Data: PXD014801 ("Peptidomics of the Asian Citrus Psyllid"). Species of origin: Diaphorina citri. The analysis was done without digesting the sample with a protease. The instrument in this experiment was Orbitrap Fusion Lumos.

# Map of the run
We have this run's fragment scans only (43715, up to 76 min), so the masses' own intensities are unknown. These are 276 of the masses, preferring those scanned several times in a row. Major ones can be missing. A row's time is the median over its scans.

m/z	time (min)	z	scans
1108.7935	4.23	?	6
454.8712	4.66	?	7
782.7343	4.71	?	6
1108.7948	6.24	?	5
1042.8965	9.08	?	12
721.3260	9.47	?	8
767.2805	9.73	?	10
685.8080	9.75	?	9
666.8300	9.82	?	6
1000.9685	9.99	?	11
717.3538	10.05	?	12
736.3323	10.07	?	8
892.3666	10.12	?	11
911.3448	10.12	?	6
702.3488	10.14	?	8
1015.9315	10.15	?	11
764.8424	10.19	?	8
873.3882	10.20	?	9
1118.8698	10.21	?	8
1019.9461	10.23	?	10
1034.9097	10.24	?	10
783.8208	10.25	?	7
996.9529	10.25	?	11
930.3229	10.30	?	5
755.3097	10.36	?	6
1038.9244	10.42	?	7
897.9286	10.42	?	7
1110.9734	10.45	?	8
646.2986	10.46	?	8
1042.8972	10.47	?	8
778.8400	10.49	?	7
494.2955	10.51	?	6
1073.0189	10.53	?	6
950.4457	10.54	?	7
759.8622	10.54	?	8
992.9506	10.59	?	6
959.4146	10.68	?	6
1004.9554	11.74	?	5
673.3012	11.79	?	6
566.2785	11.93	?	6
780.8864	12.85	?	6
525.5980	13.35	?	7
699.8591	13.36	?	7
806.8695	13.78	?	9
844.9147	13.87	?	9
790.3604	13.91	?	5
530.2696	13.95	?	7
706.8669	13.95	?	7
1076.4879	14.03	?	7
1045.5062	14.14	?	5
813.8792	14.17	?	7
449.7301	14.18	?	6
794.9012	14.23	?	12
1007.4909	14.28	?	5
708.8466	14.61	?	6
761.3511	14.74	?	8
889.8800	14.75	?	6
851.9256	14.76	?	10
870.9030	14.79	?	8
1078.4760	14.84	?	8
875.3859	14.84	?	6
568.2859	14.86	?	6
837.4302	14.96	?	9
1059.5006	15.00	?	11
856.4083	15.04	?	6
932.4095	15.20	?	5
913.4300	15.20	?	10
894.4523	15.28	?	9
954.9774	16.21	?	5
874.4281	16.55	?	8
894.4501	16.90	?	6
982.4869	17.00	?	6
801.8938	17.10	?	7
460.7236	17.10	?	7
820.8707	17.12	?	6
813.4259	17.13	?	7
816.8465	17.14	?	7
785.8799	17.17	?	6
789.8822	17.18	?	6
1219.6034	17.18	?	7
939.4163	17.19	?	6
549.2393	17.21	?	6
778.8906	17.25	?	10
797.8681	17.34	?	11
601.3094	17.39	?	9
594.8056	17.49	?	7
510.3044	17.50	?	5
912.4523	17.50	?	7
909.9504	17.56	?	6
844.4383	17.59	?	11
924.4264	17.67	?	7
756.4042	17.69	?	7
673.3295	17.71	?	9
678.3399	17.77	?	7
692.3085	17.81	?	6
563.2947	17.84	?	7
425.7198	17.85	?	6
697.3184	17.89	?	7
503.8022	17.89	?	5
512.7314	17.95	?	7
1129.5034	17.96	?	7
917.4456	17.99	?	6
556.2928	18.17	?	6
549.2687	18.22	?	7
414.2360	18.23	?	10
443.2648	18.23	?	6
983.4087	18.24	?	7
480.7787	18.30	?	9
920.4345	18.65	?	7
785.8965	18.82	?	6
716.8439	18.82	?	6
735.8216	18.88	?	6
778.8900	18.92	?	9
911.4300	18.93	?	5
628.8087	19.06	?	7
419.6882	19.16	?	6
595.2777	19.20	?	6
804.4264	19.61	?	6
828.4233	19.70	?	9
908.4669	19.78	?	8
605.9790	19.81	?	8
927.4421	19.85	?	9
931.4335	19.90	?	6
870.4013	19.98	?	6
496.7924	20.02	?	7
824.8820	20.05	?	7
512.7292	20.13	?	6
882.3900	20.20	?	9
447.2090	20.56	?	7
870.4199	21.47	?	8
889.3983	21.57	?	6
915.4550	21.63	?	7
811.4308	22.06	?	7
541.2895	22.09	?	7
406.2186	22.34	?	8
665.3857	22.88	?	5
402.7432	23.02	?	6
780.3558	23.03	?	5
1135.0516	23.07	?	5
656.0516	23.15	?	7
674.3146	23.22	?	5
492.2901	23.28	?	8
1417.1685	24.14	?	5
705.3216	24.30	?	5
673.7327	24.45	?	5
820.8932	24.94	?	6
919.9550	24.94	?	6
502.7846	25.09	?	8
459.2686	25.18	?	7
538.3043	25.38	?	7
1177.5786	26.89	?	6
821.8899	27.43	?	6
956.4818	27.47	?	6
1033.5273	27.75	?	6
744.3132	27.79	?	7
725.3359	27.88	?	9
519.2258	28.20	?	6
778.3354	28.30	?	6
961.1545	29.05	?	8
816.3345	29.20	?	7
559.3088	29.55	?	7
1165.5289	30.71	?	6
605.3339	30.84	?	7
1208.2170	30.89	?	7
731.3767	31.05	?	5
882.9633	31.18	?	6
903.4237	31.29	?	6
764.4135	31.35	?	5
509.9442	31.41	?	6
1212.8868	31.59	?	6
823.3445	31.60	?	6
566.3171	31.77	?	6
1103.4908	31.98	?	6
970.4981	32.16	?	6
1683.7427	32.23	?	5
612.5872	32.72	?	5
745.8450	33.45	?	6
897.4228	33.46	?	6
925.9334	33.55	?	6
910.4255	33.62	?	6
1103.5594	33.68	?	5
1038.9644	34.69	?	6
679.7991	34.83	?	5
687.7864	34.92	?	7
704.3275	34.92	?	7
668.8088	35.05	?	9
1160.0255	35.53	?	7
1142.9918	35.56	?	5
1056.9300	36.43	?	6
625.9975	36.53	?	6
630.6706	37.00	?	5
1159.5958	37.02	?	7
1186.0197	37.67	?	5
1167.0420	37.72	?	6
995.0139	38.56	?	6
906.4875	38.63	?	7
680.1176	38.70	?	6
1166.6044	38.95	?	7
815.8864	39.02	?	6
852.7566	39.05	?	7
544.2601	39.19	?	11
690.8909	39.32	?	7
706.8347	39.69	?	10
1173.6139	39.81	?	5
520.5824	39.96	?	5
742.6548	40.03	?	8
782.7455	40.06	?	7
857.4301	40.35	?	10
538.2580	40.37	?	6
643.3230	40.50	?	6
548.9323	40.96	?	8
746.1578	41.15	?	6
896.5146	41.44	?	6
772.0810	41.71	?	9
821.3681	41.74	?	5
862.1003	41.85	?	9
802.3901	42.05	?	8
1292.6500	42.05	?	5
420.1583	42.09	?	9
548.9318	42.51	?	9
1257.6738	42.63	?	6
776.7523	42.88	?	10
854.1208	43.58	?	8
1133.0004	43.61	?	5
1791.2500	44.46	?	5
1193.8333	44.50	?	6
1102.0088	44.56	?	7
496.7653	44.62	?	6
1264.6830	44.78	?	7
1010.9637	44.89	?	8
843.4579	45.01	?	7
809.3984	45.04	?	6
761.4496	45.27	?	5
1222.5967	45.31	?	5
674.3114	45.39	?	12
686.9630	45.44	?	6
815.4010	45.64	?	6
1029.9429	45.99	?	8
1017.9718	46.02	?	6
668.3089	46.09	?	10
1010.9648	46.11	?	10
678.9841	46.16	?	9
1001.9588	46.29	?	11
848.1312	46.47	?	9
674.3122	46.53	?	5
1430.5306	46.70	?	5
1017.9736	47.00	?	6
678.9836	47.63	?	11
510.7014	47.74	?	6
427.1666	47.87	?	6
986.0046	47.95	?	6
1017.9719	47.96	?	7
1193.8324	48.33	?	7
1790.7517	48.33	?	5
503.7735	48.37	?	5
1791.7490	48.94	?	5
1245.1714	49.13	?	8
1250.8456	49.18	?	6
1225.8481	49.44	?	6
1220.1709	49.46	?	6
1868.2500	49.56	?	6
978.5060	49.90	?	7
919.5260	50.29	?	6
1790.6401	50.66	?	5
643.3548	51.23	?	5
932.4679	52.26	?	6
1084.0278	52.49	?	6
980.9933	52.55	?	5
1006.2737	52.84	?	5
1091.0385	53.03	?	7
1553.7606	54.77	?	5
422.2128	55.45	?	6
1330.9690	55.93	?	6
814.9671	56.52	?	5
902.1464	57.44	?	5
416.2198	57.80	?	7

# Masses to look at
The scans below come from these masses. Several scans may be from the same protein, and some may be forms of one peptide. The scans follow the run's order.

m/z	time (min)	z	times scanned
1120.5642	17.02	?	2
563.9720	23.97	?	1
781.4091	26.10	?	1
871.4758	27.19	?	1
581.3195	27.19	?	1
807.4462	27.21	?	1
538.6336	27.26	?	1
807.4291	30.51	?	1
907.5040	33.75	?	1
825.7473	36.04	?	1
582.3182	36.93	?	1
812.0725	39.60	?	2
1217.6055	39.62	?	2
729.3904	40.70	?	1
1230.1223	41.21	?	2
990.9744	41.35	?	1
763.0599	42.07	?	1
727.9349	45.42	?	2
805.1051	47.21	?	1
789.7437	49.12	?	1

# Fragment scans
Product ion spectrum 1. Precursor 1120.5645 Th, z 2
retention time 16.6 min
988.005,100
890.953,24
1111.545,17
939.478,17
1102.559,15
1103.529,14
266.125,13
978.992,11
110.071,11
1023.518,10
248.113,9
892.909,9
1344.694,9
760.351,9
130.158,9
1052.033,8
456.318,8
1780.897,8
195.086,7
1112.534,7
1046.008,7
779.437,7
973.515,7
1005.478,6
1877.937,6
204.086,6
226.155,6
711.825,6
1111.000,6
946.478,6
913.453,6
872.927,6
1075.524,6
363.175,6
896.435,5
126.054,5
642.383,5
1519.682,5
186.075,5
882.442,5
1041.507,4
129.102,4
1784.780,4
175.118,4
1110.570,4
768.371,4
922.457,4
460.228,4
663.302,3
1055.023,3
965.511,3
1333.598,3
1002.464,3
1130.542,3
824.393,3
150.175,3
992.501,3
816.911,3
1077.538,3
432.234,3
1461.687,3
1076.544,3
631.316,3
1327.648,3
Peak annotations: y4 at 456.318 | y6 at 642.383 | y7 at 779.437 | y9 at 973.515 | y10 at 1110.570 | y12 at 1344.694 | y16 at 1780.897 | y16++ at 890.953 | y17 at 1877.937 | y17++ at 939.478 | y18++ at 988.005 | y19++ at 1023.518 | y20++ at 1052.033 | b2 at 195.086 | b3 at 266.125 | b4 at 363.175 | b5 at 460.228 | b8 at 768.371 | b9 at 896.435 | b11 at 1130.542 | b14 at 1461.687 | b17 at 1784.780 | b17++ at 892.909 | b19++ at 1005.478 | b20++ at 1055.023 | y12-NH3 at 1327.648 | y16-NH3++ at 882.442 | y18-H2O++ at 978.992 | b3-H2O at 248.113 | b11-H2O at 1112.534 | b20-H2O++ at 1046.008 | a5 at 432.234 | precursor-H2O++ at 1111.545 | int PK at 226.155 | int PPPPNQ at 631.316 | imm H at 110.071
Putative IDs:
1. HGAPPPPNQPHHGHHGEPKVL (very strong)
Protein: Multiple coagulation factor deficiency protein 2 homolog (LOC103511356, A0A1S3D4L1)

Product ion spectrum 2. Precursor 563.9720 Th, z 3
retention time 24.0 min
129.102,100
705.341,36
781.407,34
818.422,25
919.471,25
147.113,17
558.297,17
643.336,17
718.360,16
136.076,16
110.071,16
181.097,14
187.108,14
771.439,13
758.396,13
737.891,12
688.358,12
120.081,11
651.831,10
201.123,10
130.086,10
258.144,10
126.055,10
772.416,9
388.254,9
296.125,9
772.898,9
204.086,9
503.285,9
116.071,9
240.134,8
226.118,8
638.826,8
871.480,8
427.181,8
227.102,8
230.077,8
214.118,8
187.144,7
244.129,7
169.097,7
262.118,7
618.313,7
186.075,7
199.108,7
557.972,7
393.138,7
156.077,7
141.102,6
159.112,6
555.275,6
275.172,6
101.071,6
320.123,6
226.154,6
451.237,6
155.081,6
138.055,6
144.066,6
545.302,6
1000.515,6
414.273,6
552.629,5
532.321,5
Peak annotations: y1 at 147.113 | y2 at 275.172 | y3 at 388.254 | y4 at 503.285 | y5 at 618.313 | y6 at 705.341 | y7 at 818.422 | y8 at 919.471 | y11++ at 638.826 | y12++ at 688.358 | y13++ at 737.891 | y14++ at 781.407 | b4 at 414.273 | b6 at 643.336 | b7 at 771.439 | b12++ at 651.831 | b14++ at 772.416 | y1-H2O at 129.102 | y1-NH3 at 130.086 | y2-NH3 at 258.144 | y8-H2O++ at 451.237 | y14-NH3++ at 772.898 | b2-NH3 at 199.108 | precursor-H2O+++ at 557.972 | precursor-NH3+++ at 558.297 | int SV-CO at 159.112 | int SV-H2O at 169.097 | int SV at 187.108 | int LS at 201.123 | int VN at 214.118 | int ND at 230.077 | int DK at 244.129 | imm Q at 101.071
Putative IDs:
1. KSVVNDKTLSDDLQK (very strong)
Protein: Uncharacterized protein LOC108253232 (LOC108253232, A0A3Q0JB07)

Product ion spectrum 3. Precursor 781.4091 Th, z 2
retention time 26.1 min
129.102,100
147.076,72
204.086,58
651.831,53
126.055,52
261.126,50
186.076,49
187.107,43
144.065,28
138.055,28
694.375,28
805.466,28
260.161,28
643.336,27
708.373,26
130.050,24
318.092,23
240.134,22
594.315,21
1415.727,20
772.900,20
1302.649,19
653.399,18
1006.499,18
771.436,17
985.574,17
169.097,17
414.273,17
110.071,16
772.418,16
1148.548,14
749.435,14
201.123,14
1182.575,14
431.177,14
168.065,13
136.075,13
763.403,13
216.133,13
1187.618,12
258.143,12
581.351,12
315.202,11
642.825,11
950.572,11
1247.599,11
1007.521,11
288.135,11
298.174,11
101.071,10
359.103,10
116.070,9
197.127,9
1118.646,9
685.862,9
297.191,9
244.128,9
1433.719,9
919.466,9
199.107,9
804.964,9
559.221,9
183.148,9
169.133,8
Against scan 2, the neutral mass is about 128.09 Da lighter. Recurring here: scan 2's b4, b6, b7 and b12++. Shifted by that mass, divided by the ion's charge: scan 2's b14++ to 708.373 (b13++ here), y2 to 147.076 (y1 here), y3 to 260.161 (y2 here).
Peak annotations: y1 at 147.076 | y2 at 260.161 | y8 at 919.466 | y10 at 1148.548 | y11 at 1247.599 | y13 at 1433.719 | b2 at 216.133 | b3 at 315.202 | b4 at 414.273 | b6 at 643.336 | b7 at 771.436 | b9 at 985.574 | b11 at 1187.618 | b11++ at 594.315 | b12 at 1302.649 | b12++ at 651.831 | b13 at 1415.727 | b13++ at 708.373 | y1-NH3 at 130.050 | b2-NH3 at 199.107 | b3-H2O at 297.191 | b3-NH3 at 298.174 | b12-H2O++ at 642.825 | precursor-NH3++ at 772.900 | int SDD at 318.092 | int LSDD at 431.177 | imm Q at 101.071
Putative IDs:
1. KSVVNDKTLSDDLQ (very strong)
Protein: Uncharacterized protein LOC108253232 (LOC108253232, A0A3Q0JB07)

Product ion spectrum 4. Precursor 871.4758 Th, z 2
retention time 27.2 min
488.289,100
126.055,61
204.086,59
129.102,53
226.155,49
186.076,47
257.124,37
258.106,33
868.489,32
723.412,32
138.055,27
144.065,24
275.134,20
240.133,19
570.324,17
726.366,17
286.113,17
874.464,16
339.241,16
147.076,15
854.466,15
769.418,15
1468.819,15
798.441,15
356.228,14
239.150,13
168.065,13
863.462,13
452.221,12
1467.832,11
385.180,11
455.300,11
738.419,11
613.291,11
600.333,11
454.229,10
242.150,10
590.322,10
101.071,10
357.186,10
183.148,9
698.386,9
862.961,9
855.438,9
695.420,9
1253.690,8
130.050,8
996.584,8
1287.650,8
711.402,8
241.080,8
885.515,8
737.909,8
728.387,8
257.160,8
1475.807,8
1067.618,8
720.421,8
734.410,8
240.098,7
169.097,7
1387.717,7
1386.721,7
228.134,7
Peak annotations: y1 at 147.076 | y2 at 275.134 | y8 at 874.464 | y12 at 1287.650 | y13 at 1386.721 | b2 at 257.160 | b3 at 356.228 | b4 at 455.300 | b5 at 570.324 | b6 at 698.386 | b7 at 769.418 | b8 at 868.489 | b9 at 996.584 | b10 at 1067.618 | b12 at 1253.690 | b14 at 1467.832 | b14++ at 734.410 | b15++ at 798.441 | y1-NH3 at 130.050 | y2-H2O at 257.124 | y2-NH3 at 258.106 | b2-H2O at 239.150 | b2-NH3 at 240.133 | precursor-NH3++ at 862.961 | imm Q at 101.071 | precursor-NH3++ iso1 at 863.462 | y13 iso1 at 1387.717
Putative IDs:
1. KQVVDQAVKAADTLQQ (very strong)
Protein: Uncharacterized protein LOC108253232 (LOC108253232, A0A3Q0JB07)

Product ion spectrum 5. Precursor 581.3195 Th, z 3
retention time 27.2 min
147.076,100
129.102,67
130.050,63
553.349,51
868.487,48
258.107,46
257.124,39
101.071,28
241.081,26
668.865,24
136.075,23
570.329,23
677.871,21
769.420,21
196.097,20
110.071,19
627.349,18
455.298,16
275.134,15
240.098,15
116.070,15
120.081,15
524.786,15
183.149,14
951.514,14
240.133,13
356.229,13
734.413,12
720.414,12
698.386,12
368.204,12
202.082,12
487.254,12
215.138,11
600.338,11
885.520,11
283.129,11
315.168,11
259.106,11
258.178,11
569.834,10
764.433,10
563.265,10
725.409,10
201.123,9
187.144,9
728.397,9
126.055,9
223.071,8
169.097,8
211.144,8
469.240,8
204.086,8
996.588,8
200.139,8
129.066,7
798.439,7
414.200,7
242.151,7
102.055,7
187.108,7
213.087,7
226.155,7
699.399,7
Same neutral mass as scan 4, in a different charge state and at about the same time. Recurring here: scan 4's b6, b7, b8, b9, b14++, b15++, y1 and y2.
Peak annotations: y1 at 147.076 | y2 at 275.134 | b3 at 356.229 | b4 at 455.298 | b5 at 570.329 | b6 at 698.386 | b7 at 769.420 | b8 at 868.487 | b9 at 996.588 | b11++ at 569.834 | b12++ at 627.349 | b13++ at 677.871 | b14++ at 734.413 | b15++ at 798.439 | y1-H2O at 129.066 | y1-NH3 at 130.050 | y2-H2O at 257.124 | y2-NH3 at 258.107 | b2-NH3 at 240.133 | b2-H2O++ at 120.081 | b13-H2O++ at 668.865 | b14-H2O++ at 725.409 | int TL-CO at 187.144 | int KA at 200.139 | int TL at 215.138 | int LQ at 242.151 | int VDQA at 414.200 | imm Q at 101.071
Putative IDs:
1. KQVVDQAVKAADTLQQ (very strong)
Protein: Uncharacterized protein LOC108253232 (LOC108253232, A0A3Q0JB07)

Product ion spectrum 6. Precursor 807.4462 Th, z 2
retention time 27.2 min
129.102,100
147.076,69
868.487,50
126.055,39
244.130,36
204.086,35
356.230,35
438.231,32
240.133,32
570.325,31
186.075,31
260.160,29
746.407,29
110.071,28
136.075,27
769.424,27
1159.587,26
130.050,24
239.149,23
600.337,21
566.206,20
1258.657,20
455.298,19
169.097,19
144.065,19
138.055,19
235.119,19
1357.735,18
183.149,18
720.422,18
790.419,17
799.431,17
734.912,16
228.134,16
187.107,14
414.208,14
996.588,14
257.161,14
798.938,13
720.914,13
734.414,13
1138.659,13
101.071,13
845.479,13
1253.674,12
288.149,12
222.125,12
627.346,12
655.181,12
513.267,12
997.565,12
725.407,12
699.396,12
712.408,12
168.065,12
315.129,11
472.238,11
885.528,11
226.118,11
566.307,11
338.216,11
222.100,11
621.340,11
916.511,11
Compared with scan 5, this peptide measures about 128.06 Da lighter. Shared peaks include that scan's b4, b5, b7, b8, b9, b12++, b14++ and y1.
Peak annotations: y1 at 147.076 | y2 at 260.160 | y7 at 746.407 | y8 at 845.479 | y9 at 916.511 | y11 at 1159.587 | y12 at 1258.657 | y13 at 1357.735 | b2 at 257.161 | b3 at 356.230 | b4 at 455.298 | b5 at 570.325 | b7 at 769.424 | b8 at 868.487 | b9 at 996.588 | b11 at 1138.659 | b12 at 1253.674 | b12++ at 627.346 | b14++ at 734.414 | y1-NH3 at 130.050 | b2-H2O at 239.149 | b2-NH3 at 240.133 | b3-H2O at 338.216 | b14-H2O++ at 725.407 | precursor-NH3++ at 798.938 | int QV at 228.134 | int DQA at 315.129 | imm Q at 101.071 | b14++ iso1 at 734.912
Putative IDs:
1. KQVVDQAVKAADTLQ (very strong)
Protein: Uncharacterized protein LOC108253232 (LOC108253232, A0A3Q0JB07)

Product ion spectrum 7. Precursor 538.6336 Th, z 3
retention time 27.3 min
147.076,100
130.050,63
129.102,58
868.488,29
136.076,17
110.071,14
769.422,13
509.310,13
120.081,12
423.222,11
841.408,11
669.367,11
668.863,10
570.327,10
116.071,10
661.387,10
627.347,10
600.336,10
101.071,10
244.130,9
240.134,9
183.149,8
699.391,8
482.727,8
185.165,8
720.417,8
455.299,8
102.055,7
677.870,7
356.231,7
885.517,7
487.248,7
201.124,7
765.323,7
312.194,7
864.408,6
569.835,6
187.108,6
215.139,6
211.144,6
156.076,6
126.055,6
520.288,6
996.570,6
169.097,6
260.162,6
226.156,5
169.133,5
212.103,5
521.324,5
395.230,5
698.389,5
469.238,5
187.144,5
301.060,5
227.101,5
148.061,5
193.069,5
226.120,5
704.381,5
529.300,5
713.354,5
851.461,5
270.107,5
Same neutral mass as scan 6, at another charge and at about the same time. Shared peaks include scan 6's b4, b5, b7, b8, b9, b12++, y1 and y2.
Peak annotations: y1 at 147.076 | y2 at 260.162 | b3 at 356.231 | b4 at 455.299 | b5 at 570.327 | b6 at 698.389 | b7 at 769.422 | b8 at 868.488 | b9 at 996.570 | b11++ at 569.835 | b12++ at 627.347 | b13++ at 677.870 | y1-NH3 at 130.050 | b2-NH3 at 240.134 | b2-H2O++ at 120.081 | b8-NH3 at 851.461 | b13-H2O++ at 668.863 | b13-NH3++ at 669.367 | int TL-CO at 187.144 | int TL at 215.139 | imm Q at 101.071
Putative IDs:
1. KQVVDQAVKAADTLQ (very strong)
Protein: Uncharacterized protein LOC108253232 (LOC108253232, A0A3Q0JB07)

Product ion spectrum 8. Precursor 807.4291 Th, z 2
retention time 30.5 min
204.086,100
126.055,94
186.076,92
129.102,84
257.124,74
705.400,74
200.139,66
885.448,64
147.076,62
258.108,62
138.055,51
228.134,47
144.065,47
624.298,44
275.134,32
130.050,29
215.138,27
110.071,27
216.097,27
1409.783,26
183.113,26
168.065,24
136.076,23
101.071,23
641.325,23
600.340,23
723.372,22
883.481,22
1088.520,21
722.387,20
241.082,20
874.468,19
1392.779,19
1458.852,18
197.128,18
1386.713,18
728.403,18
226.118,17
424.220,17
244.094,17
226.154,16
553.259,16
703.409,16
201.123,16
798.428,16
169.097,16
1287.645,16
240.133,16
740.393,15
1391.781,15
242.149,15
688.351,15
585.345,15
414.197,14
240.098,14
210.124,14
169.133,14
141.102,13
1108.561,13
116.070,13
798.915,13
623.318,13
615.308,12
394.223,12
Compared with scan 5, this peptide measures about 128.09 Da lighter. Shared peaks include scan 5's y1 and y2. Shifted by that mass: that scan's b3 to 228.134 (b2 here), b7 to 641.325 (b6 here), b8 to 740.393 (b7 here).
Peak annotations: y1 at 147.076 | y2 at 275.134 | y8 at 874.468 | y12 at 1287.645 | y13 at 1386.713 | b2 at 228.134 | b6 at 641.325 | b7 at 740.393 | y1-NH3 at 130.050 | y2-H2O at 257.124 | y2-NH3 at 258.108 | b2-H2O at 210.124 | b4-H2O at 424.220 | b5-NH3 at 553.259 | b6-H2O at 623.318 | b6-NH3 at 624.298 | b7-H2O at 722.387 | b7-NH3 at 723.372 | b11-NH3 at 1108.561 | a1 at 101.071 | a2 at 200.139 | precursor-H2O++ at 798.428 | precursor-NH3++ at 798.915 | int VDQA at 414.197
Putative IDs:
1. QVVDQAVKAADTLQQ (strong)
Protein: Uncharacterized protein LOC108253232 (LOC108253232, A0A3Q0JB07)

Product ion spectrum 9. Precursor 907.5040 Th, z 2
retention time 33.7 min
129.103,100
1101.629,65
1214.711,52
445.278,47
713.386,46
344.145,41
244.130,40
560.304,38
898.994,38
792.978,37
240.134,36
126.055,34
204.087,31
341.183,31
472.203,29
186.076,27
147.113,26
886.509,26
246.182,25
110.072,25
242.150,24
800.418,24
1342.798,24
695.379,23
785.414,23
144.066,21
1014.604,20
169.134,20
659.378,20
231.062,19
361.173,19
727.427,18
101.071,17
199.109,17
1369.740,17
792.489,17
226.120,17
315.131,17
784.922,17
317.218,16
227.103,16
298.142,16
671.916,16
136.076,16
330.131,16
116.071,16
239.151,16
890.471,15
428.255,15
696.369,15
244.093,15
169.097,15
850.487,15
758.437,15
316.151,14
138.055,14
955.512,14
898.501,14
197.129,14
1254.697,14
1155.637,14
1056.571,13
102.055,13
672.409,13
Peak annotations: y1 at 147.113 | y2 at 246.182 | y3 at 317.218 | y4 at 445.278 | y5 at 560.304 | y6 at 659.378 | y7 at 758.437 | y8 at 886.509 | y9 at 1014.604 | y10 at 1101.629 | y11 at 1214.711 | y12 at 1342.798 | y12++ at 671.916 | y14++ at 792.489 | b2 at 231.062 | b3 at 344.145 | b4 at 472.203 | b6 at 713.386 | b7 at 800.418 | b9 at 1056.571 | b10 at 1155.637 | b11 at 1254.697 | b12 at 1369.740 | b14++ at 784.922 | y1-H2O at 129.103 | y4-NH3 at 428.255 | y13-NH3++ at 727.427 | b6-H2O at 695.379 | b6-NH3 at 696.369 | a3 at 316.151 | precursor-H2O++ at 898.501 | precursor-NH3++ at 898.994 | int LQ at 242.150 | int DQ at 244.093 | int DQA at 315.131 | imm Q at 101.071
Putative IDs:
1. DDLQKLSKQVVDQAVK (very strong)
Protein: Uncharacterized protein LOC108253232 (LOC108253232, A0A3Q0JB07)

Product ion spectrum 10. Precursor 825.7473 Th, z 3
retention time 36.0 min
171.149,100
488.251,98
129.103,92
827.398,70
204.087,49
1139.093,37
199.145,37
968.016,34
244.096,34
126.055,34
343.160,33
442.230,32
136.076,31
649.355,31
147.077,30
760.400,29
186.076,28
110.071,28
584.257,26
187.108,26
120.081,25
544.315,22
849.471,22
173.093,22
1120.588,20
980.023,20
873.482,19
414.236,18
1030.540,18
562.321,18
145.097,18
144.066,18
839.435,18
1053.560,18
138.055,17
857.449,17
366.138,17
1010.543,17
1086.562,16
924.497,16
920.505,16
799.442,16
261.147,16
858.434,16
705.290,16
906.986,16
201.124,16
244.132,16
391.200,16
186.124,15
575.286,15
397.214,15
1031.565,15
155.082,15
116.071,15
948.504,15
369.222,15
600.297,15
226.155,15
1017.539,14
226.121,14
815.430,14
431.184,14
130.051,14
Peak annotations: y1 at 147.077 | y3 at 391.200 | y4 at 488.251 | y5 at 575.286 | y7 at 760.400 | y8 at 873.482 | y9 at 1010.543 | y14++ at 799.442 | y17++ at 980.023 | y18++ at 1030.540 | b2 at 173.093 | b15++ at 858.434 | y1-NH3 at 130.051 | y10-H2O at 1120.588 | b2-H2O at 155.082 | a2 at 145.097 | imm H at 110.071 | imm F at 120.081
Putative IDs:
1. ATDQTFVDKLM(ox)AQHLGKSPPFQ (very strong)
Protein: Myosin heavy chain, muscle-like isoform X2 (LOC103524328, A0A3Q0JLG5)

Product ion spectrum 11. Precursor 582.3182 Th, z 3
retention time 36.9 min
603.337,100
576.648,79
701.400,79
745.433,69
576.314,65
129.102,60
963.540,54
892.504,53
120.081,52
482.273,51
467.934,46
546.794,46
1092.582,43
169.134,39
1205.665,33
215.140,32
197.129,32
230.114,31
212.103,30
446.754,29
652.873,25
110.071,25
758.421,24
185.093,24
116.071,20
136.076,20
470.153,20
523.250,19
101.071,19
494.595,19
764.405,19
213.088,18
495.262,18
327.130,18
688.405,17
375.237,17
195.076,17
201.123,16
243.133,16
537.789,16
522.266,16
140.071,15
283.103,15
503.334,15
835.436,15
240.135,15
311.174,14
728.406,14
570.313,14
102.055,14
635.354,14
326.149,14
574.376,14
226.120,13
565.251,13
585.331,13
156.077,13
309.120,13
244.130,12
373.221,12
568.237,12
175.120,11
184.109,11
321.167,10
Peak annotations: y1 at 175.120 | y3 at 375.237 | y4 at 503.334 | y6 at 688.405 | y7 at 745.433 | y7++ at 373.221 | y8 at 892.504 | y8++ at 446.754 | y9 at 963.540 | y9++ at 482.273 | y10 at 1092.582 | y10++ at 546.794 | y11 at 1205.665 | y11++ at 603.337 | y12++ at 652.873 | y13++ at 701.400 | y13+++ at 467.934 | y14++ at 758.421 | b2 at 230.114 | y7-NH3 at 728.406 | y10-H2O++ at 537.789 | b2-H2O at 212.103 | b2-NH3 at 213.088 | b3-H2O at 326.149 | b3-NH3 at 327.130 | b5-H2O at 522.266 | b5-NH3 at 523.250 | b6-H2O at 635.354 | b7-H2O at 764.405 | b8-H2O at 835.436 | a1 at 101.071 | precursor-H2O+++ at 576.314 | precursor-NH3+++ at 576.648 | int PV-CO at 169.134 | int PV at 197.129 | int TV at 201.123 | int LE-CO at 215.140 | int LE at 243.133 | int NPV at 311.174 | imm E at 102.055 | imm F at 120.081
Putative IDs:
1. QTNPVLEAFGNAKTVR (very strong)
Protein: Myosin heavy chain, muscle-like isoform X2 (LOC103524328, A0A3Q0JLG5)

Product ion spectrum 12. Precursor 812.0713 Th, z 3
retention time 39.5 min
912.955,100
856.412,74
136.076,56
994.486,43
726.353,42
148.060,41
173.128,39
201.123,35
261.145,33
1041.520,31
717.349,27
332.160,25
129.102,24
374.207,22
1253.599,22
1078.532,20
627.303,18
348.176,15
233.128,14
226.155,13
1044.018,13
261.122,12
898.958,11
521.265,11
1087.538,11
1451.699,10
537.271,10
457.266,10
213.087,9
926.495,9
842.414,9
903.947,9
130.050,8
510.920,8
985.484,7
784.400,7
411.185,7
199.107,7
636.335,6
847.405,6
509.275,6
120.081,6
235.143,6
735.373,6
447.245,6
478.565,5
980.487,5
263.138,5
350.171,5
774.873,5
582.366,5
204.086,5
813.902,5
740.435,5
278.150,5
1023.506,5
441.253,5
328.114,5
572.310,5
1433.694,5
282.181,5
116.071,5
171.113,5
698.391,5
Peak annotations: y1 at 148.060 | y2 at 261.145 | y3 at 348.176 | y4 at 447.245 | b2 at 226.155 | b5 at 582.366 | b7 at 740.435 | b9 at 926.495 | b10 at 1041.520 | b10++ at 521.265 | b12 at 1253.599 | b12++ at 627.303 | b14 at 1451.699 | b14++ at 726.353 | b15++ at 774.873 | b16++ at 856.412 | b17++ at 912.955 | b18++ at 994.486 | b19++ at 1044.018 | b20++ at 1087.538 | y1-H2O at 130.050 | b10-H2O at 1023.506 | b14-H2O at 1433.694 | b14-H2O++ at 717.349 | b16-H2O++ at 847.405 | b17-H2O++ at 903.947 | b18-H2O++ at 985.484 | b20-H2O++ at 1078.532 | int PT-CO at 171.113 | int SL-CO at 173.128 | int PT at 199.107 | int SL at 201.123 | int DP at 213.087 | int PY-CO at 233.128 | int YV-CO at 235.143 | int PY at 261.122 | int YV at 263.138 | int DPD at 328.114 | int YVS-H2O at 332.160 | int YVS at 350.171 | int PYL at 374.207 | int PDPT at 411.185 | int PYLY at 537.271 | int PTPYL at 572.310 | int PYLYV at 636.335 | int PTPYLY at 735.373 | imm Y at 136.076
Putative IDs:
1. PKVEKSAGEDPDPTPYLYVSLE (very strong)
Protein: Myosin heavy chain, muscle-like isoform X2 (LOC103524328, A0A3Q0JLG5)

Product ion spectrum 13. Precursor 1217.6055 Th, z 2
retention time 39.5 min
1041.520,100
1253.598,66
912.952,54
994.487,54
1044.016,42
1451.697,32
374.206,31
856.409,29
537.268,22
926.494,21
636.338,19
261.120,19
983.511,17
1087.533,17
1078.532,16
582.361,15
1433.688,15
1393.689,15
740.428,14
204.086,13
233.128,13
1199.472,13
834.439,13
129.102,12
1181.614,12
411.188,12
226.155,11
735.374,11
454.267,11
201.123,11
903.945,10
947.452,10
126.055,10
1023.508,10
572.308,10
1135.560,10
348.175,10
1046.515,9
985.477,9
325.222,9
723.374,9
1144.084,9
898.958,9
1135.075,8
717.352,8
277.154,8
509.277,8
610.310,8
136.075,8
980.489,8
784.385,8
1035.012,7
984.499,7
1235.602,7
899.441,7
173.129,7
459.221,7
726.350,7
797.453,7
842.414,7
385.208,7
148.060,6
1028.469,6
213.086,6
Same neutral mass as scan 12, in a different charge state and at about the same time. Shared peaks include scan 12's b14++, b16++, b17++, b18++, b19++, b20++, y1 and y3.
Peak annotations: y1 at 148.060 | y3 at 348.175 | y5 at 610.310 | y8 at 983.511 | y10 at 1181.614 | y12 at 1393.689 | b2 at 226.155 | b3 at 325.222 | b4 at 454.267 | b5 at 582.361 | b7 at 740.428 | b8 at 797.453 | b9 at 926.494 | b10 at 1041.520 | b12 at 1253.598 | b14 at 1451.697 | b14++ at 726.350 | b16++ at 856.409 | b17++ at 912.952 | b18++ at 994.487 | b19++ at 1044.016 | b20++ at 1087.533 | b21++ at 1144.084 | b10-H2O at 1023.508 | b12-H2O at 1235.602 | b14-H2O at 1433.688 | b14-H2O++ at 717.352 | b17-H2O++ at 903.945 | b18-H2O++ at 985.477 | b19-H2O++ at 1035.012 | b20-H2O++ at 1078.532 | b21-H2O++ at 1135.075 | b21-NH3++ at 1135.560 | int SL-CO at 173.129 | int SL at 201.123 | int DP at 213.086 | int YL at 277.154 | int PYL at 374.206 | int PDPT at 411.188 | int PTPY at 459.221 | int PYLY at 537.268 | int PTPYL at 572.308 | int PYLYV at 636.338 | int PYLYVS at 723.374 | int PTPYLY at 735.374 | imm Y at 136.075
Putative IDs:
1. PKVEKSAGEDPDPTPYLYVSLE (very strong)
Protein: Myosin heavy chain, muscle-like isoform X2 (LOC103524328, A0A3Q0JLG5)

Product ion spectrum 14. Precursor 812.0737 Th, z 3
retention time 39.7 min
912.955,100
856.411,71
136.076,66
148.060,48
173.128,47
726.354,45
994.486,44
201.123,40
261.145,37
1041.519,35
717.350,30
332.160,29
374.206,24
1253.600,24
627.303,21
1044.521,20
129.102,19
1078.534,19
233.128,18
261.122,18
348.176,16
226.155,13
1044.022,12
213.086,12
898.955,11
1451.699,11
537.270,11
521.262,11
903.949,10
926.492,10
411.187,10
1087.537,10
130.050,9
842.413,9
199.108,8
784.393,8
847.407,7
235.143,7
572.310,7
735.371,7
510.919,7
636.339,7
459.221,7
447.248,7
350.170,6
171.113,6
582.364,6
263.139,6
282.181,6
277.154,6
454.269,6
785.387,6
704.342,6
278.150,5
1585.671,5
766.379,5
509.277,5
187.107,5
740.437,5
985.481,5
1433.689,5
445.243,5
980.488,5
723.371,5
Same neutral mass as scan 13, in a different charge state and at about the same time. Recurring here: scan 13's b14++, b16++, b17++, b18++, b19++, b20++, y1 and y3.
Peak annotations: y1 at 148.060 | y2 at 261.145 | y3 at 348.176 | y4 at 447.248 | b2 at 226.155 | b4 at 454.269 | b5 at 582.364 | b7 at 740.437 | b9 at 926.492 | b10 at 1041.519 | b10++ at 521.262 | b12 at 1253.600 | b12++ at 627.303 | b14 at 1451.699 | b14++ at 726.354 | b16++ at 856.411 | b17++ at 912.955 | b18++ at 994.486 | b19++ at 1044.022 | b20++ at 1087.537 | y1-H2O at 130.050 | b14-H2O at 1433.689 | b14-H2O++ at 717.350 | b16-H2O++ at 847.407 | b17-H2O++ at 903.949 | b18-H2O++ at 985.481 | b20-H2O++ at 1078.534 | int PT-CO at 171.113 | int SL-CO at 173.128 | int VS at 187.107 | int PT at 199.108 | int SL at 201.123 | int DP at 213.086 | int PY-CO at 233.128 | int YV-CO at 235.143 | int PY at 261.122 | int YV at 263.139 | int YL at 277.154 | int YVS-H2O at 332.160 | int YVS at 350.170 | int PYL at 374.206 | int PDPT at 411.187 | int PTPY at 459.221 | int PYLY at 537.270 | int PTPYL at 572.310 | int PYLYV at 636.339 | int PYLYVS at 723.371 | int PTPYLY at 735.371 | imm Y at 136.076 | b19++ iso1 at 1044.521
Putative IDs:
1. PKVEKSAGEDPDPTPYLYVSLE (very strong)
Protein: Myosin heavy chain, muscle-like isoform X2 (LOC103524328, A0A3Q0JLG5)

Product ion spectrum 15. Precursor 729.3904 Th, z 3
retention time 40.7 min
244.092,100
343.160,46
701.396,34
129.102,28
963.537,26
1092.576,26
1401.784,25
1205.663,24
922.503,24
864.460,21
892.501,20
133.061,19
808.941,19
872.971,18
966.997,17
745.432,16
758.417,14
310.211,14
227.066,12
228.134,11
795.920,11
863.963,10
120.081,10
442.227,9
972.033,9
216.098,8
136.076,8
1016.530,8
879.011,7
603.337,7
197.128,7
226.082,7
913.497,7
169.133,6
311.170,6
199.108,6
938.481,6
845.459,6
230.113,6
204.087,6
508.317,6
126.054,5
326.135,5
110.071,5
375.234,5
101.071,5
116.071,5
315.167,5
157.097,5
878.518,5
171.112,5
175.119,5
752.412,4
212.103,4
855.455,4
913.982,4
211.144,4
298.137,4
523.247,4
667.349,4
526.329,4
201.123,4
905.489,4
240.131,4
Relative to scan 11, the neutral mass is about 441.22 Da heavier. The peaks in common include scan 11's y7, y8, y9, y10, y11, y11++, y13++ and y14++.
Peak annotations: y1 at 175.119 | y3 at 375.234 | y7 at 745.432 | y8 at 892.501 | y9 at 963.537 | y10 at 1092.576 | y11 at 1205.663 | y11++ at 603.337 | y13 at 1401.784 | y13++ at 701.396 | y14++ at 758.417 | y15++ at 808.941 | y16++ at 872.971 | y17++ at 922.503 | y18++ at 972.033 | b2 at 244.092 | b3 at 343.160 | b4 at 442.227 | y16-H2O++ at 863.963 | y16-NH3++ at 864.460 | y17-H2O++ at 913.497 | y17-NH3++ at 913.982 | b2-H2O at 226.082 | b2-NH3 at 227.066 | b3-NH3 at 326.135 | a2 at 216.098 | a3 at 315.167 | int PV-CO at 169.133 | int PV at 197.128 | int TV at 201.123 | int NP at 212.103 | int QV at 228.134 | int QT at 230.113 | int PVL at 310.211 | int NPV at 311.170 | imm Q at 101.071 | imm F at 120.081
Putative IDs:
1. DQVVQTNPVLEAFGNAKTVR (very strong)
Protein: Myosin heavy chain, muscle-like isoform X2 (LOC103524328, A0A3Q0JLG5)

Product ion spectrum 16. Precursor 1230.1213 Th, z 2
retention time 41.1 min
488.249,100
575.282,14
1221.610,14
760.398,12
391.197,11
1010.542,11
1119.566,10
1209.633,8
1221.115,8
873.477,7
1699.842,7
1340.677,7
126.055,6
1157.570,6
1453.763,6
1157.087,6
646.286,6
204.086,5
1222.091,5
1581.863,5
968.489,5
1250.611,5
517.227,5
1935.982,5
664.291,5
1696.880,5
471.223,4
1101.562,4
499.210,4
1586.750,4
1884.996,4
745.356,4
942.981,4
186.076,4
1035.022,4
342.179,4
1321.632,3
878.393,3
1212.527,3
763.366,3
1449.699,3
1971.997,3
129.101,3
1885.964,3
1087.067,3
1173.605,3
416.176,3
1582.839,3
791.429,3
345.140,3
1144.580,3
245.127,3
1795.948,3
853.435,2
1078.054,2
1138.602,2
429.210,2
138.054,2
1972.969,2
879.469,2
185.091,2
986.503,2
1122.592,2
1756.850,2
Compared with scan 10, the neutral mass is about 15.99 Da lighter. The peaks in common include scan 10's y3, y4, y5, y7, y8 and y9. Shifted by that mass, divided by the ion's charge: scan 10's y14++ to 791.429.
Peak annotations: y3 at 391.197 | y4 at 488.249 | y5 at 575.282 | y7 at 760.398 | y8 at 873.477 | y9 at 1010.542 | y10 at 1138.602 | y11 at 1209.633 | y12 at 1340.677 | y13 at 1453.763 | y14 at 1581.863 | y14++ at 791.429 | y15 at 1696.880 | y16 at 1795.948 | b4 at 416.176 | b5 at 517.227 | b6 at 664.291 | b7 at 763.366 | b8 at 878.393 | b10 at 1119.566 | b11 at 1250.611 | b12 at 1321.632 | b13 at 1449.699 | b14 at 1586.750 | b15 at 1699.842 | b16 at 1756.850 | b17++ at 942.981 | b18 at 1971.997 | b18++ at 986.503 | b19++ at 1035.022 | b21++ at 1157.087 | y4-NH3 at 471.223 | y19-NH3++ at 1078.054 | b5-H2O at 499.210 | b6-H2O at 646.286 | b7-H2O at 745.356 | b10-H2O at 1101.562 | precursor-H2O++ at 1221.115 | precursor-NH3++ at 1221.610 | int SP at 185.091 | int PF at 245.127 | int PPF at 342.179 | int TDQ at 345.140 | int SPPF at 429.210
Putative IDs:
1. ATDQTFVDKLMAQHLGKSPPFQ (very strong)
Protein: Myosin heavy chain, muscle-like isoform X2 (LOC103524328, A0A3Q0JLG5)

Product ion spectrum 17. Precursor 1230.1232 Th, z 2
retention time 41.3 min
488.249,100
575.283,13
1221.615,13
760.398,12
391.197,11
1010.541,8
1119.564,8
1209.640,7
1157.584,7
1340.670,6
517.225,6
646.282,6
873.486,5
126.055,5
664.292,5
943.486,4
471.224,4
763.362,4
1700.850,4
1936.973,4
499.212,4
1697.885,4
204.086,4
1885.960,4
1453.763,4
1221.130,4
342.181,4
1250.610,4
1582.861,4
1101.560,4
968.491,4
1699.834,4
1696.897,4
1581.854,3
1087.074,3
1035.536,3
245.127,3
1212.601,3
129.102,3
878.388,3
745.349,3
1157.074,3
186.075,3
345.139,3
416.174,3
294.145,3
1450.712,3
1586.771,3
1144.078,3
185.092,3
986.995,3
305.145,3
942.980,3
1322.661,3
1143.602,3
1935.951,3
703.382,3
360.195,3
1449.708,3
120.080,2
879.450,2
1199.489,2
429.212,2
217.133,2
The same precursor as scan 16 and at about the same time. Shared peaks include scan 16's y7, y8, y9, y11, y12, y13, y14 and y15.
Peak annotations: y2 at 294.145 | y3 at 391.197 | y4 at 488.249 | y5 at 575.283 | y6 at 703.382 | y7 at 760.398 | y8 at 873.486 | y9 at 1010.541 | y11 at 1209.640 | y12 at 1340.670 | y13 at 1453.763 | y14 at 1581.854 | y15 at 1696.897 | y20++ at 1144.078 | b4 at 416.174 | b5 at 517.225 | b6 at 664.292 | b7 at 763.362 | b8 at 878.388 | b10 at 1119.564 | b11 at 1250.610 | b13 at 1449.708 | b14 at 1586.771 | b15 at 1699.834 | b17++ at 942.980 | b21++ at 1157.074 | y4-NH3 at 471.224 | y12-H2O at 1322.661 | b5-H2O at 499.212 | b6-H2O at 646.282 | b7-H2O at 745.349 | b10-H2O at 1101.560 | precursor-H2O++ at 1221.130 | precursor-NH3++ at 1221.615 | int SP at 185.092 | int PF-CO at 217.133 | int PF at 245.127 | int PPF at 342.181 | int TDQ at 345.139 | int SPPF at 429.212 | imm F at 120.080 | b17++ iso1 at 943.486 | b21++ iso1 at 1157.584 | b13 iso1 at 1450.712 | y14 iso1 at 1582.861 | b15 iso1 at 1700.850
Putative IDs:
1. ATDQTFVDKLMAQHLGKSPPFQ (very strong)
Protein: Myosin heavy chain, muscle-like isoform X2 (LOC103524328, A0A3Q0JLG5)

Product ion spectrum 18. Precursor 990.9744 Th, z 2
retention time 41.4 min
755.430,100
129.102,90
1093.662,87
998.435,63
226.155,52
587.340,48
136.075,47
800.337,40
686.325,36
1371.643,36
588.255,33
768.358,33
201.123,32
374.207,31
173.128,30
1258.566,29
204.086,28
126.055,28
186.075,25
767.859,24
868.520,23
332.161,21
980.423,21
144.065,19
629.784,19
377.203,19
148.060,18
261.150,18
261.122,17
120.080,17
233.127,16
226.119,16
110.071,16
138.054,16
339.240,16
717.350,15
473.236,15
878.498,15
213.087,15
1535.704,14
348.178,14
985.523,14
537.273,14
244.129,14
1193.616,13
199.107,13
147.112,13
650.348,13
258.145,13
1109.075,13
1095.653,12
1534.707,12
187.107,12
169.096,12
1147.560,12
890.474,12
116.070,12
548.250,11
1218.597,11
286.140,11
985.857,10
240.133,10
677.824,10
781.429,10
Against scan 12, this peptide measures about 453.26 Da lighter. Shared peaks include that scan's y1 and y3. Shifted by that mass, divided by the ion's charge: that scan's b9 to 473.236 (b5 here), b10 to 588.255 (b6 here), b12 to 800.337 (b8 here), b14 to 998.435 (b10 here), b15++ to 548.250 (b11++ here).
Peak annotations: y1 at 148.060 | y3 at 348.178 | b5 at 473.236 | b6 at 588.255 | b8 at 800.337 | b10 at 998.435 | b11++ at 548.250 | b12 at 1258.566 | b12++ at 629.784 | b13 at 1371.643 | b13++ at 686.325 | b14 at 1534.707 | b14++ at 767.859 | b2-NH3 at 199.107 | b10-H2O at 980.423 | b13-NH3++ at 677.824 | int PYL at 374.207 | int PYLY at 537.273 | imm Y at 136.075 | b14++ iso1 at 768.358 | b14 iso1 at 1535.704
Putative IDs:
1. KSAGEDPDPTPYLYVSLE (very strong)
Protein: Myosin heavy chain, muscle-like isoform X2 (LOC103524328, A0A3Q0JLG5)

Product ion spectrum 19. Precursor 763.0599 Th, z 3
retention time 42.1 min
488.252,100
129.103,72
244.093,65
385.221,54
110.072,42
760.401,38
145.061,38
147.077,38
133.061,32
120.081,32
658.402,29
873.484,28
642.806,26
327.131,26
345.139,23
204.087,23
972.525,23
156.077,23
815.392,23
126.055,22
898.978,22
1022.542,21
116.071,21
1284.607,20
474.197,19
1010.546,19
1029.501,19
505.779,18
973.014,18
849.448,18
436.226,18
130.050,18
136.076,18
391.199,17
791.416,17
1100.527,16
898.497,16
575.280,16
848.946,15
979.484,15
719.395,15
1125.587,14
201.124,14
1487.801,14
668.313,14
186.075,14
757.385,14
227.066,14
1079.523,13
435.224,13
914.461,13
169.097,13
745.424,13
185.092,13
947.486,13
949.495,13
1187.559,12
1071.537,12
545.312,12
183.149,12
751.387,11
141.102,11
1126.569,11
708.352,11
Relative to scan 16, the neutral mass is about 172.07 Da lighter. Shared peaks include scan 16's y3, y4, y5, y7, y8 and y9. Moved by the same mass: that scan's b10 to 947.486 (b8 here).
Peak annotations: y1 at 147.077 | y3 at 391.199 | y4 at 488.252 | y5 at 575.280 | y7 at 760.401 | y8 at 873.484 | y9 at 1010.546 | y9++ at 505.779 | y15++ at 848.946 | y18++ at 1022.542 | b2 at 244.093 | b3 at 345.139 | b8 at 947.486 | y1-NH3 at 130.050 | b2-NH3 at 227.066 | b3-H2O at 327.131 | b4-H2O at 474.197 | precursor-NH3+++ at 757.385 | int SP at 185.092 | imm H at 110.072 | imm F at 120.081 | y15++ iso1 at 849.448
Putative IDs:
1. DQTFVDKLMAQHLGKSPPFQ (very strong)
Protein: Myosin heavy chain, muscle-like isoform X2 (LOC103524328, A0A3Q0JLG5)

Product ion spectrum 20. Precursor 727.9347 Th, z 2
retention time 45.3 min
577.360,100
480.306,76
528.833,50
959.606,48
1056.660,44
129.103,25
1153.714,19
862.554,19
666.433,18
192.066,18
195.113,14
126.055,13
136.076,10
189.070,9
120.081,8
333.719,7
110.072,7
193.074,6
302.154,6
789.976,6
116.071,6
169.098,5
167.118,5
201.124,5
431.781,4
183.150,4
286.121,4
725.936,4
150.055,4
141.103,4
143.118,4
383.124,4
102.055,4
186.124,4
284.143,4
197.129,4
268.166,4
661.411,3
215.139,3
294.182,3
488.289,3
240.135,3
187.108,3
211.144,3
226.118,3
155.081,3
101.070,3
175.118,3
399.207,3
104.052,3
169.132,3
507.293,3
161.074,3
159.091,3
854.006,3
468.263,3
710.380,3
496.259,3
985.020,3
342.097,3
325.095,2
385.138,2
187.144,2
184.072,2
Peak annotations: y1 at 175.118 | y6 at 666.433 | y8 at 862.554 | y8++ at 431.781 | y9 at 959.606 | y9++ at 480.306 | y10 at 1056.660 | y10++ at 528.833 | y11 at 1153.714 | y11++ at 577.360 | b2 at 189.070 | b3 at 302.154 | b4 at 399.207 | b5 at 496.259 | b3-H2O at 284.143 | a2 at 161.074 | a5 at 468.263 | int PA-CO at 141.103 | int PP-CO at 167.118 | int PA at 169.098 | int PV-CO at 169.132 | int LP-CO at 183.150 | int PP at 195.113 | int PV at 197.129 | int LP at 211.144 | int PPV at 294.182 | int PPPPV at 488.289 | imm M at 104.052
Putative IDs:
1. GMLPPPPVPPALLR (very strong)
Protein: Zinc finger RNA-binding protein (LOC103516226, A0A3Q0JC22)

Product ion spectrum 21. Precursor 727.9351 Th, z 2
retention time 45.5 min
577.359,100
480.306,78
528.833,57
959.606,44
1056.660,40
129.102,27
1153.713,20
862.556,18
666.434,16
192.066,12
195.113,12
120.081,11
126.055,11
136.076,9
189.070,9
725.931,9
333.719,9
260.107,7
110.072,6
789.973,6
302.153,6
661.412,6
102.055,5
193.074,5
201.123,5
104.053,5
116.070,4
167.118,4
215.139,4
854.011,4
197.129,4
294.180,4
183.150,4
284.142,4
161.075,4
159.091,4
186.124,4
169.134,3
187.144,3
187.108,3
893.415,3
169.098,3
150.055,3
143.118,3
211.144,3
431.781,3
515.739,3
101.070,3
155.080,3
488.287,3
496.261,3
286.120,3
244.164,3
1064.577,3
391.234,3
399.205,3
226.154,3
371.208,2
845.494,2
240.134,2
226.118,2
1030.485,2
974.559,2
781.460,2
Same precursor as scan 20 and at about the same time. Recurring here: scan 20's y8, y8++, y9, y9++, y10, y10++, y11 and y11++.
Peak annotations: y6 at 666.434 | y8 at 862.556 | y8++ at 431.781 | y9 at 959.606 | y9++ at 480.306 | y10 at 1056.660 | y10++ at 528.833 | y11 at 1153.713 | y11++ at 577.359 | b2 at 189.070 | b3 at 302.153 | b4 at 399.205 | b5 at 496.261 | b3-H2O at 284.142 | a2 at 161.075 | int PP-CO at 167.118 | int PA at 169.098 | int PV-CO at 169.134 | int LP-CO at 183.150 | int PP at 195.113 | int PV at 197.129 | int LP at 211.144 | int PPV at 294.180 | int PPPV at 391.234 | int PPPPV at 488.287 | imm M at 104.053
Putative IDs:
1. GMLPPPPVPPALLR (strong)
Protein: Zinc finger RNA-binding protein (LOC103516226, A0A3Q0JC22)

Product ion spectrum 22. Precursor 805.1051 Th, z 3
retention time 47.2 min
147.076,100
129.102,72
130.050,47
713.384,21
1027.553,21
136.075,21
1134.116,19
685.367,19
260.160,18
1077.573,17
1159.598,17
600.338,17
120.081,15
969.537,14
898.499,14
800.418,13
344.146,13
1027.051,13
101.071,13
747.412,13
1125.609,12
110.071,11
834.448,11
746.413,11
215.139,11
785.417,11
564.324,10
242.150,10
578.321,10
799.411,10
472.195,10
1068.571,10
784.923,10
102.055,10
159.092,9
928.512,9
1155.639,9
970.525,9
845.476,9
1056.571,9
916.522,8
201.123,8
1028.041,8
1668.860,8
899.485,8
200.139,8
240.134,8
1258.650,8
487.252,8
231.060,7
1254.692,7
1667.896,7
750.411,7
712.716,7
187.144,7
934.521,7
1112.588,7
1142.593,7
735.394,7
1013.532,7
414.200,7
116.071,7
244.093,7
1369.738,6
Relative to scan 9, this peptide measures about 599.30 Da heavier. Shared peaks include that scan's b3, b6, b7, b9, b10, b11, b12 and b14++. Shifted by that mass: that scan's y1 to 746.413 (y7 here), y2 to 845.476 (y8 here), y3 to 916.522 (y9 here), y5 to 1159.598 (y11 here).
Peak annotations: y1 at 147.076 | y2 at 260.160 | y7 at 746.413 | y8 at 845.476 | y9 at 916.522 | y11 at 1159.598 | y12 at 1258.650 | b2 at 231.060 | b3 at 344.146 | b6 at 713.384 | b7 at 800.418 | b8 at 928.512 | b9 at 1056.571 | b10 at 1155.639 | b10++ at 578.321 | b11 at 1254.692 | b12 at 1369.738 | b12++ at 685.367 | b14++ at 784.923 | b15 at 1667.896 | b15++ at 834.448 | b16++ at 898.499 | b18++ at 969.537 | b19++ at 1027.051 | b20++ at 1077.573 | b21++ at 1134.116 | y1-NH3 at 130.050 | y2-H2O at 242.150 | y9-NH3 at 899.485 | y10-NH3 at 1027.553 | b20-H2O++ at 1068.571 | b21-NH3++ at 1125.609 | int TL-CO at 187.144 | int KA at 200.139 | int LS at 201.123 | int TL at 215.139 | int DQ at 244.093 | int VDQA at 414.200 | imm Q at 101.071
Putative IDs:
1. DDLQKLSKQVVDQAVKAADTLQ (very strong)
Protein: Uncharacterized protein LOC108253232 (LOC108253232, A0A3Q0JB07)

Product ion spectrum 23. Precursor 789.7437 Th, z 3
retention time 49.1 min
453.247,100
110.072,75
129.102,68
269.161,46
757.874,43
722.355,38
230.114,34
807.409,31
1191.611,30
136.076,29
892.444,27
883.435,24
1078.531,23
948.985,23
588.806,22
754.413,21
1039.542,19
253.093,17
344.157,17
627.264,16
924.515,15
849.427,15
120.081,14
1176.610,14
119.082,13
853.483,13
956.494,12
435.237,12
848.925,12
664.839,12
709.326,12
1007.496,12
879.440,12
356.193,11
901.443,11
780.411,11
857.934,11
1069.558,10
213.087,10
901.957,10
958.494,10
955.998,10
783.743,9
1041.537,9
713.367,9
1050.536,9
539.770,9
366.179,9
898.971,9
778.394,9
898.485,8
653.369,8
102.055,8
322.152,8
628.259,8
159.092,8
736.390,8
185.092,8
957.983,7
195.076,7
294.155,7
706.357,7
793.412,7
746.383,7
Peak annotations: y2 at 269.161 | y3 at 356.193 | y4 at 453.247 | y6 at 653.369 | y7 at 754.413 | y8 at 853.483 | y9 at 924.515 | y10 at 1039.542 | y11 at 1176.610 | y11++ at 588.806 | y15++ at 780.411 | y17++ at 898.485 | y18++ at 955.998 | y20++ at 1069.558 | b2 at 230.114 | b3 at 344.157 | b6 at 709.326 | b8 at 879.440 | b9 at 1007.496 | b10 at 1078.531 | b10++ at 539.770 | b11 at 1191.611 | b12++ at 664.839 | b13++ at 722.355 | b14++ at 757.874 | b15++ at 807.409 | b16++ at 857.934 | b17++ at 901.443 | b18++ at 957.983 | y4-H2O at 435.237 | y7-H2O at 736.390 | b2-NH3 at 213.087 | b16-H2O++ at 848.925 | b16-NH3++ at 849.427 | b17-H2O++ at 892.444 | b18-H2O++ at 948.985 | a10 at 1050.536 | precursor-H2O+++ at 783.743 | int PS at 185.092 | int DH at 253.093 | int PSH at 322.152 | int LDH at 366.179 | imm H at 110.072 | y18++ iso1 at 956.494
Putative IDs:
1. TQNLDHVAQAIHDAVTSIPSHL (very strong)
Protein: aspartate transaminase (LOC103512360, A0A3Q0IZJ4)

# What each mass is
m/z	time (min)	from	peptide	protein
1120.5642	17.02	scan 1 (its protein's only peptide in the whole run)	HGAPPPPNQPHHGHHGEPKVL	Multiple coagulation factor deficiency protein 2 homolog (A0A1S3D4L1) (rests on one peptide)
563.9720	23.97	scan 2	KSVVNDKTLSDDLQK	Uncharacterized protein LOC108253232 (A0A3Q0JB07)
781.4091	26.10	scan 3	KSVVNDKTLSDDLQ	Uncharacterized protein LOC108253232 (A0A3Q0JB07)
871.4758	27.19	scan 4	KQVVDQAVKAADTLQQ	Uncharacterized protein LOC108253232 (A0A3Q0JB07)
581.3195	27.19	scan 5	KQVVDQAVKAADTLQQ	Uncharacterized protein LOC108253232 (A0A3Q0JB07)
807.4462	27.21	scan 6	KQVVDQAVKAADTLQ	Uncharacterized protein LOC108253232 (A0A3Q0JB07)
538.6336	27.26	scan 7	KQVVDQAVKAADTLQ	Uncharacterized protein LOC108253232 (A0A3Q0JB07)
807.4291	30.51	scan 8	QVVDQAVKAADTLQQ	Uncharacterized protein LOC108253232 (A0A3Q0JB07)
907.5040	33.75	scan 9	DDLQKLSKQVVDQAVK	Uncharacterized protein LOC108253232 (A0A3Q0JB07)
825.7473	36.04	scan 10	ATDQTFVDKLM(ox)AQHLGKSPPFQ	Myosin heavy chain, muscle-like isoform X2 (A0A3Q0JLG5)
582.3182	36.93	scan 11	QTNPVLEAFGNAKTVR	Myosin heavy chain, muscle-like isoform X2 (A0A3Q0JLG5)
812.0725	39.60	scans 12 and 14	PKVEKSAGEDPDPTPYLYVSLE	Myosin heavy chain, muscle-like isoform X2 (A0A3Q0JLG5)
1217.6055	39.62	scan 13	PKVEKSAGEDPDPTPYLYVSLE	Myosin heavy chain, muscle-like isoform X2 (A0A3Q0JLG5)
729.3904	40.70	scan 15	DQVVQTNPVLEAFGNAKTVR	Myosin heavy chain, muscle-like isoform X2 (A0A3Q0JLG5)
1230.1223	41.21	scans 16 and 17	ATDQTFVDKLMAQHLGKSPPFQ	Myosin heavy chain, muscle-like isoform X2 (A0A3Q0JLG5)
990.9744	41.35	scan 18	KSAGEDPDPTPYLYVSLE	Myosin heavy chain, muscle-like isoform X2 (A0A3Q0JLG5)
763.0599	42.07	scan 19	DQTFVDKLMAQHLGKSPPFQ	Myosin heavy chain, muscle-like isoform X2 (A0A3Q0JLG5)
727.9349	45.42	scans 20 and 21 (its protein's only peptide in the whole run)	GMLPPPPVPPALLR	Zinc finger RNA-binding protein (A0A3Q0JC22) (rests on one peptide)
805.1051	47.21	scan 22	DDLQKLSKQVVDQAVKAADTLQ	Uncharacterized protein LOC108253232 (A0A3Q0JB07)
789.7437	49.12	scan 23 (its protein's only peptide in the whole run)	TQNLDHVAQAIHDAVTSIPSHL	aspartate transaminase (A0A3Q0IZJ4) (rests on one peptide)

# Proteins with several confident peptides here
- Scans 2, 3, 4, 5, 6, 7, 8, 9 and 22: 7 peptides of Uncharacterized protein LOC108253232 (LOC108253232, A0A3Q0JB07). These scans cover residues 155-187 of its 205 residues.
- Scans 10, 11, 12, 13, 14, 15, 16, 17, 18 and 19: 6 peptides of Myosin heavy chain, muscle-like isoform X2 (LOC103524328, A0A3Q0JLG5). These scans cover residues 2-23, 218-237 and 543-564 of its 642 residues.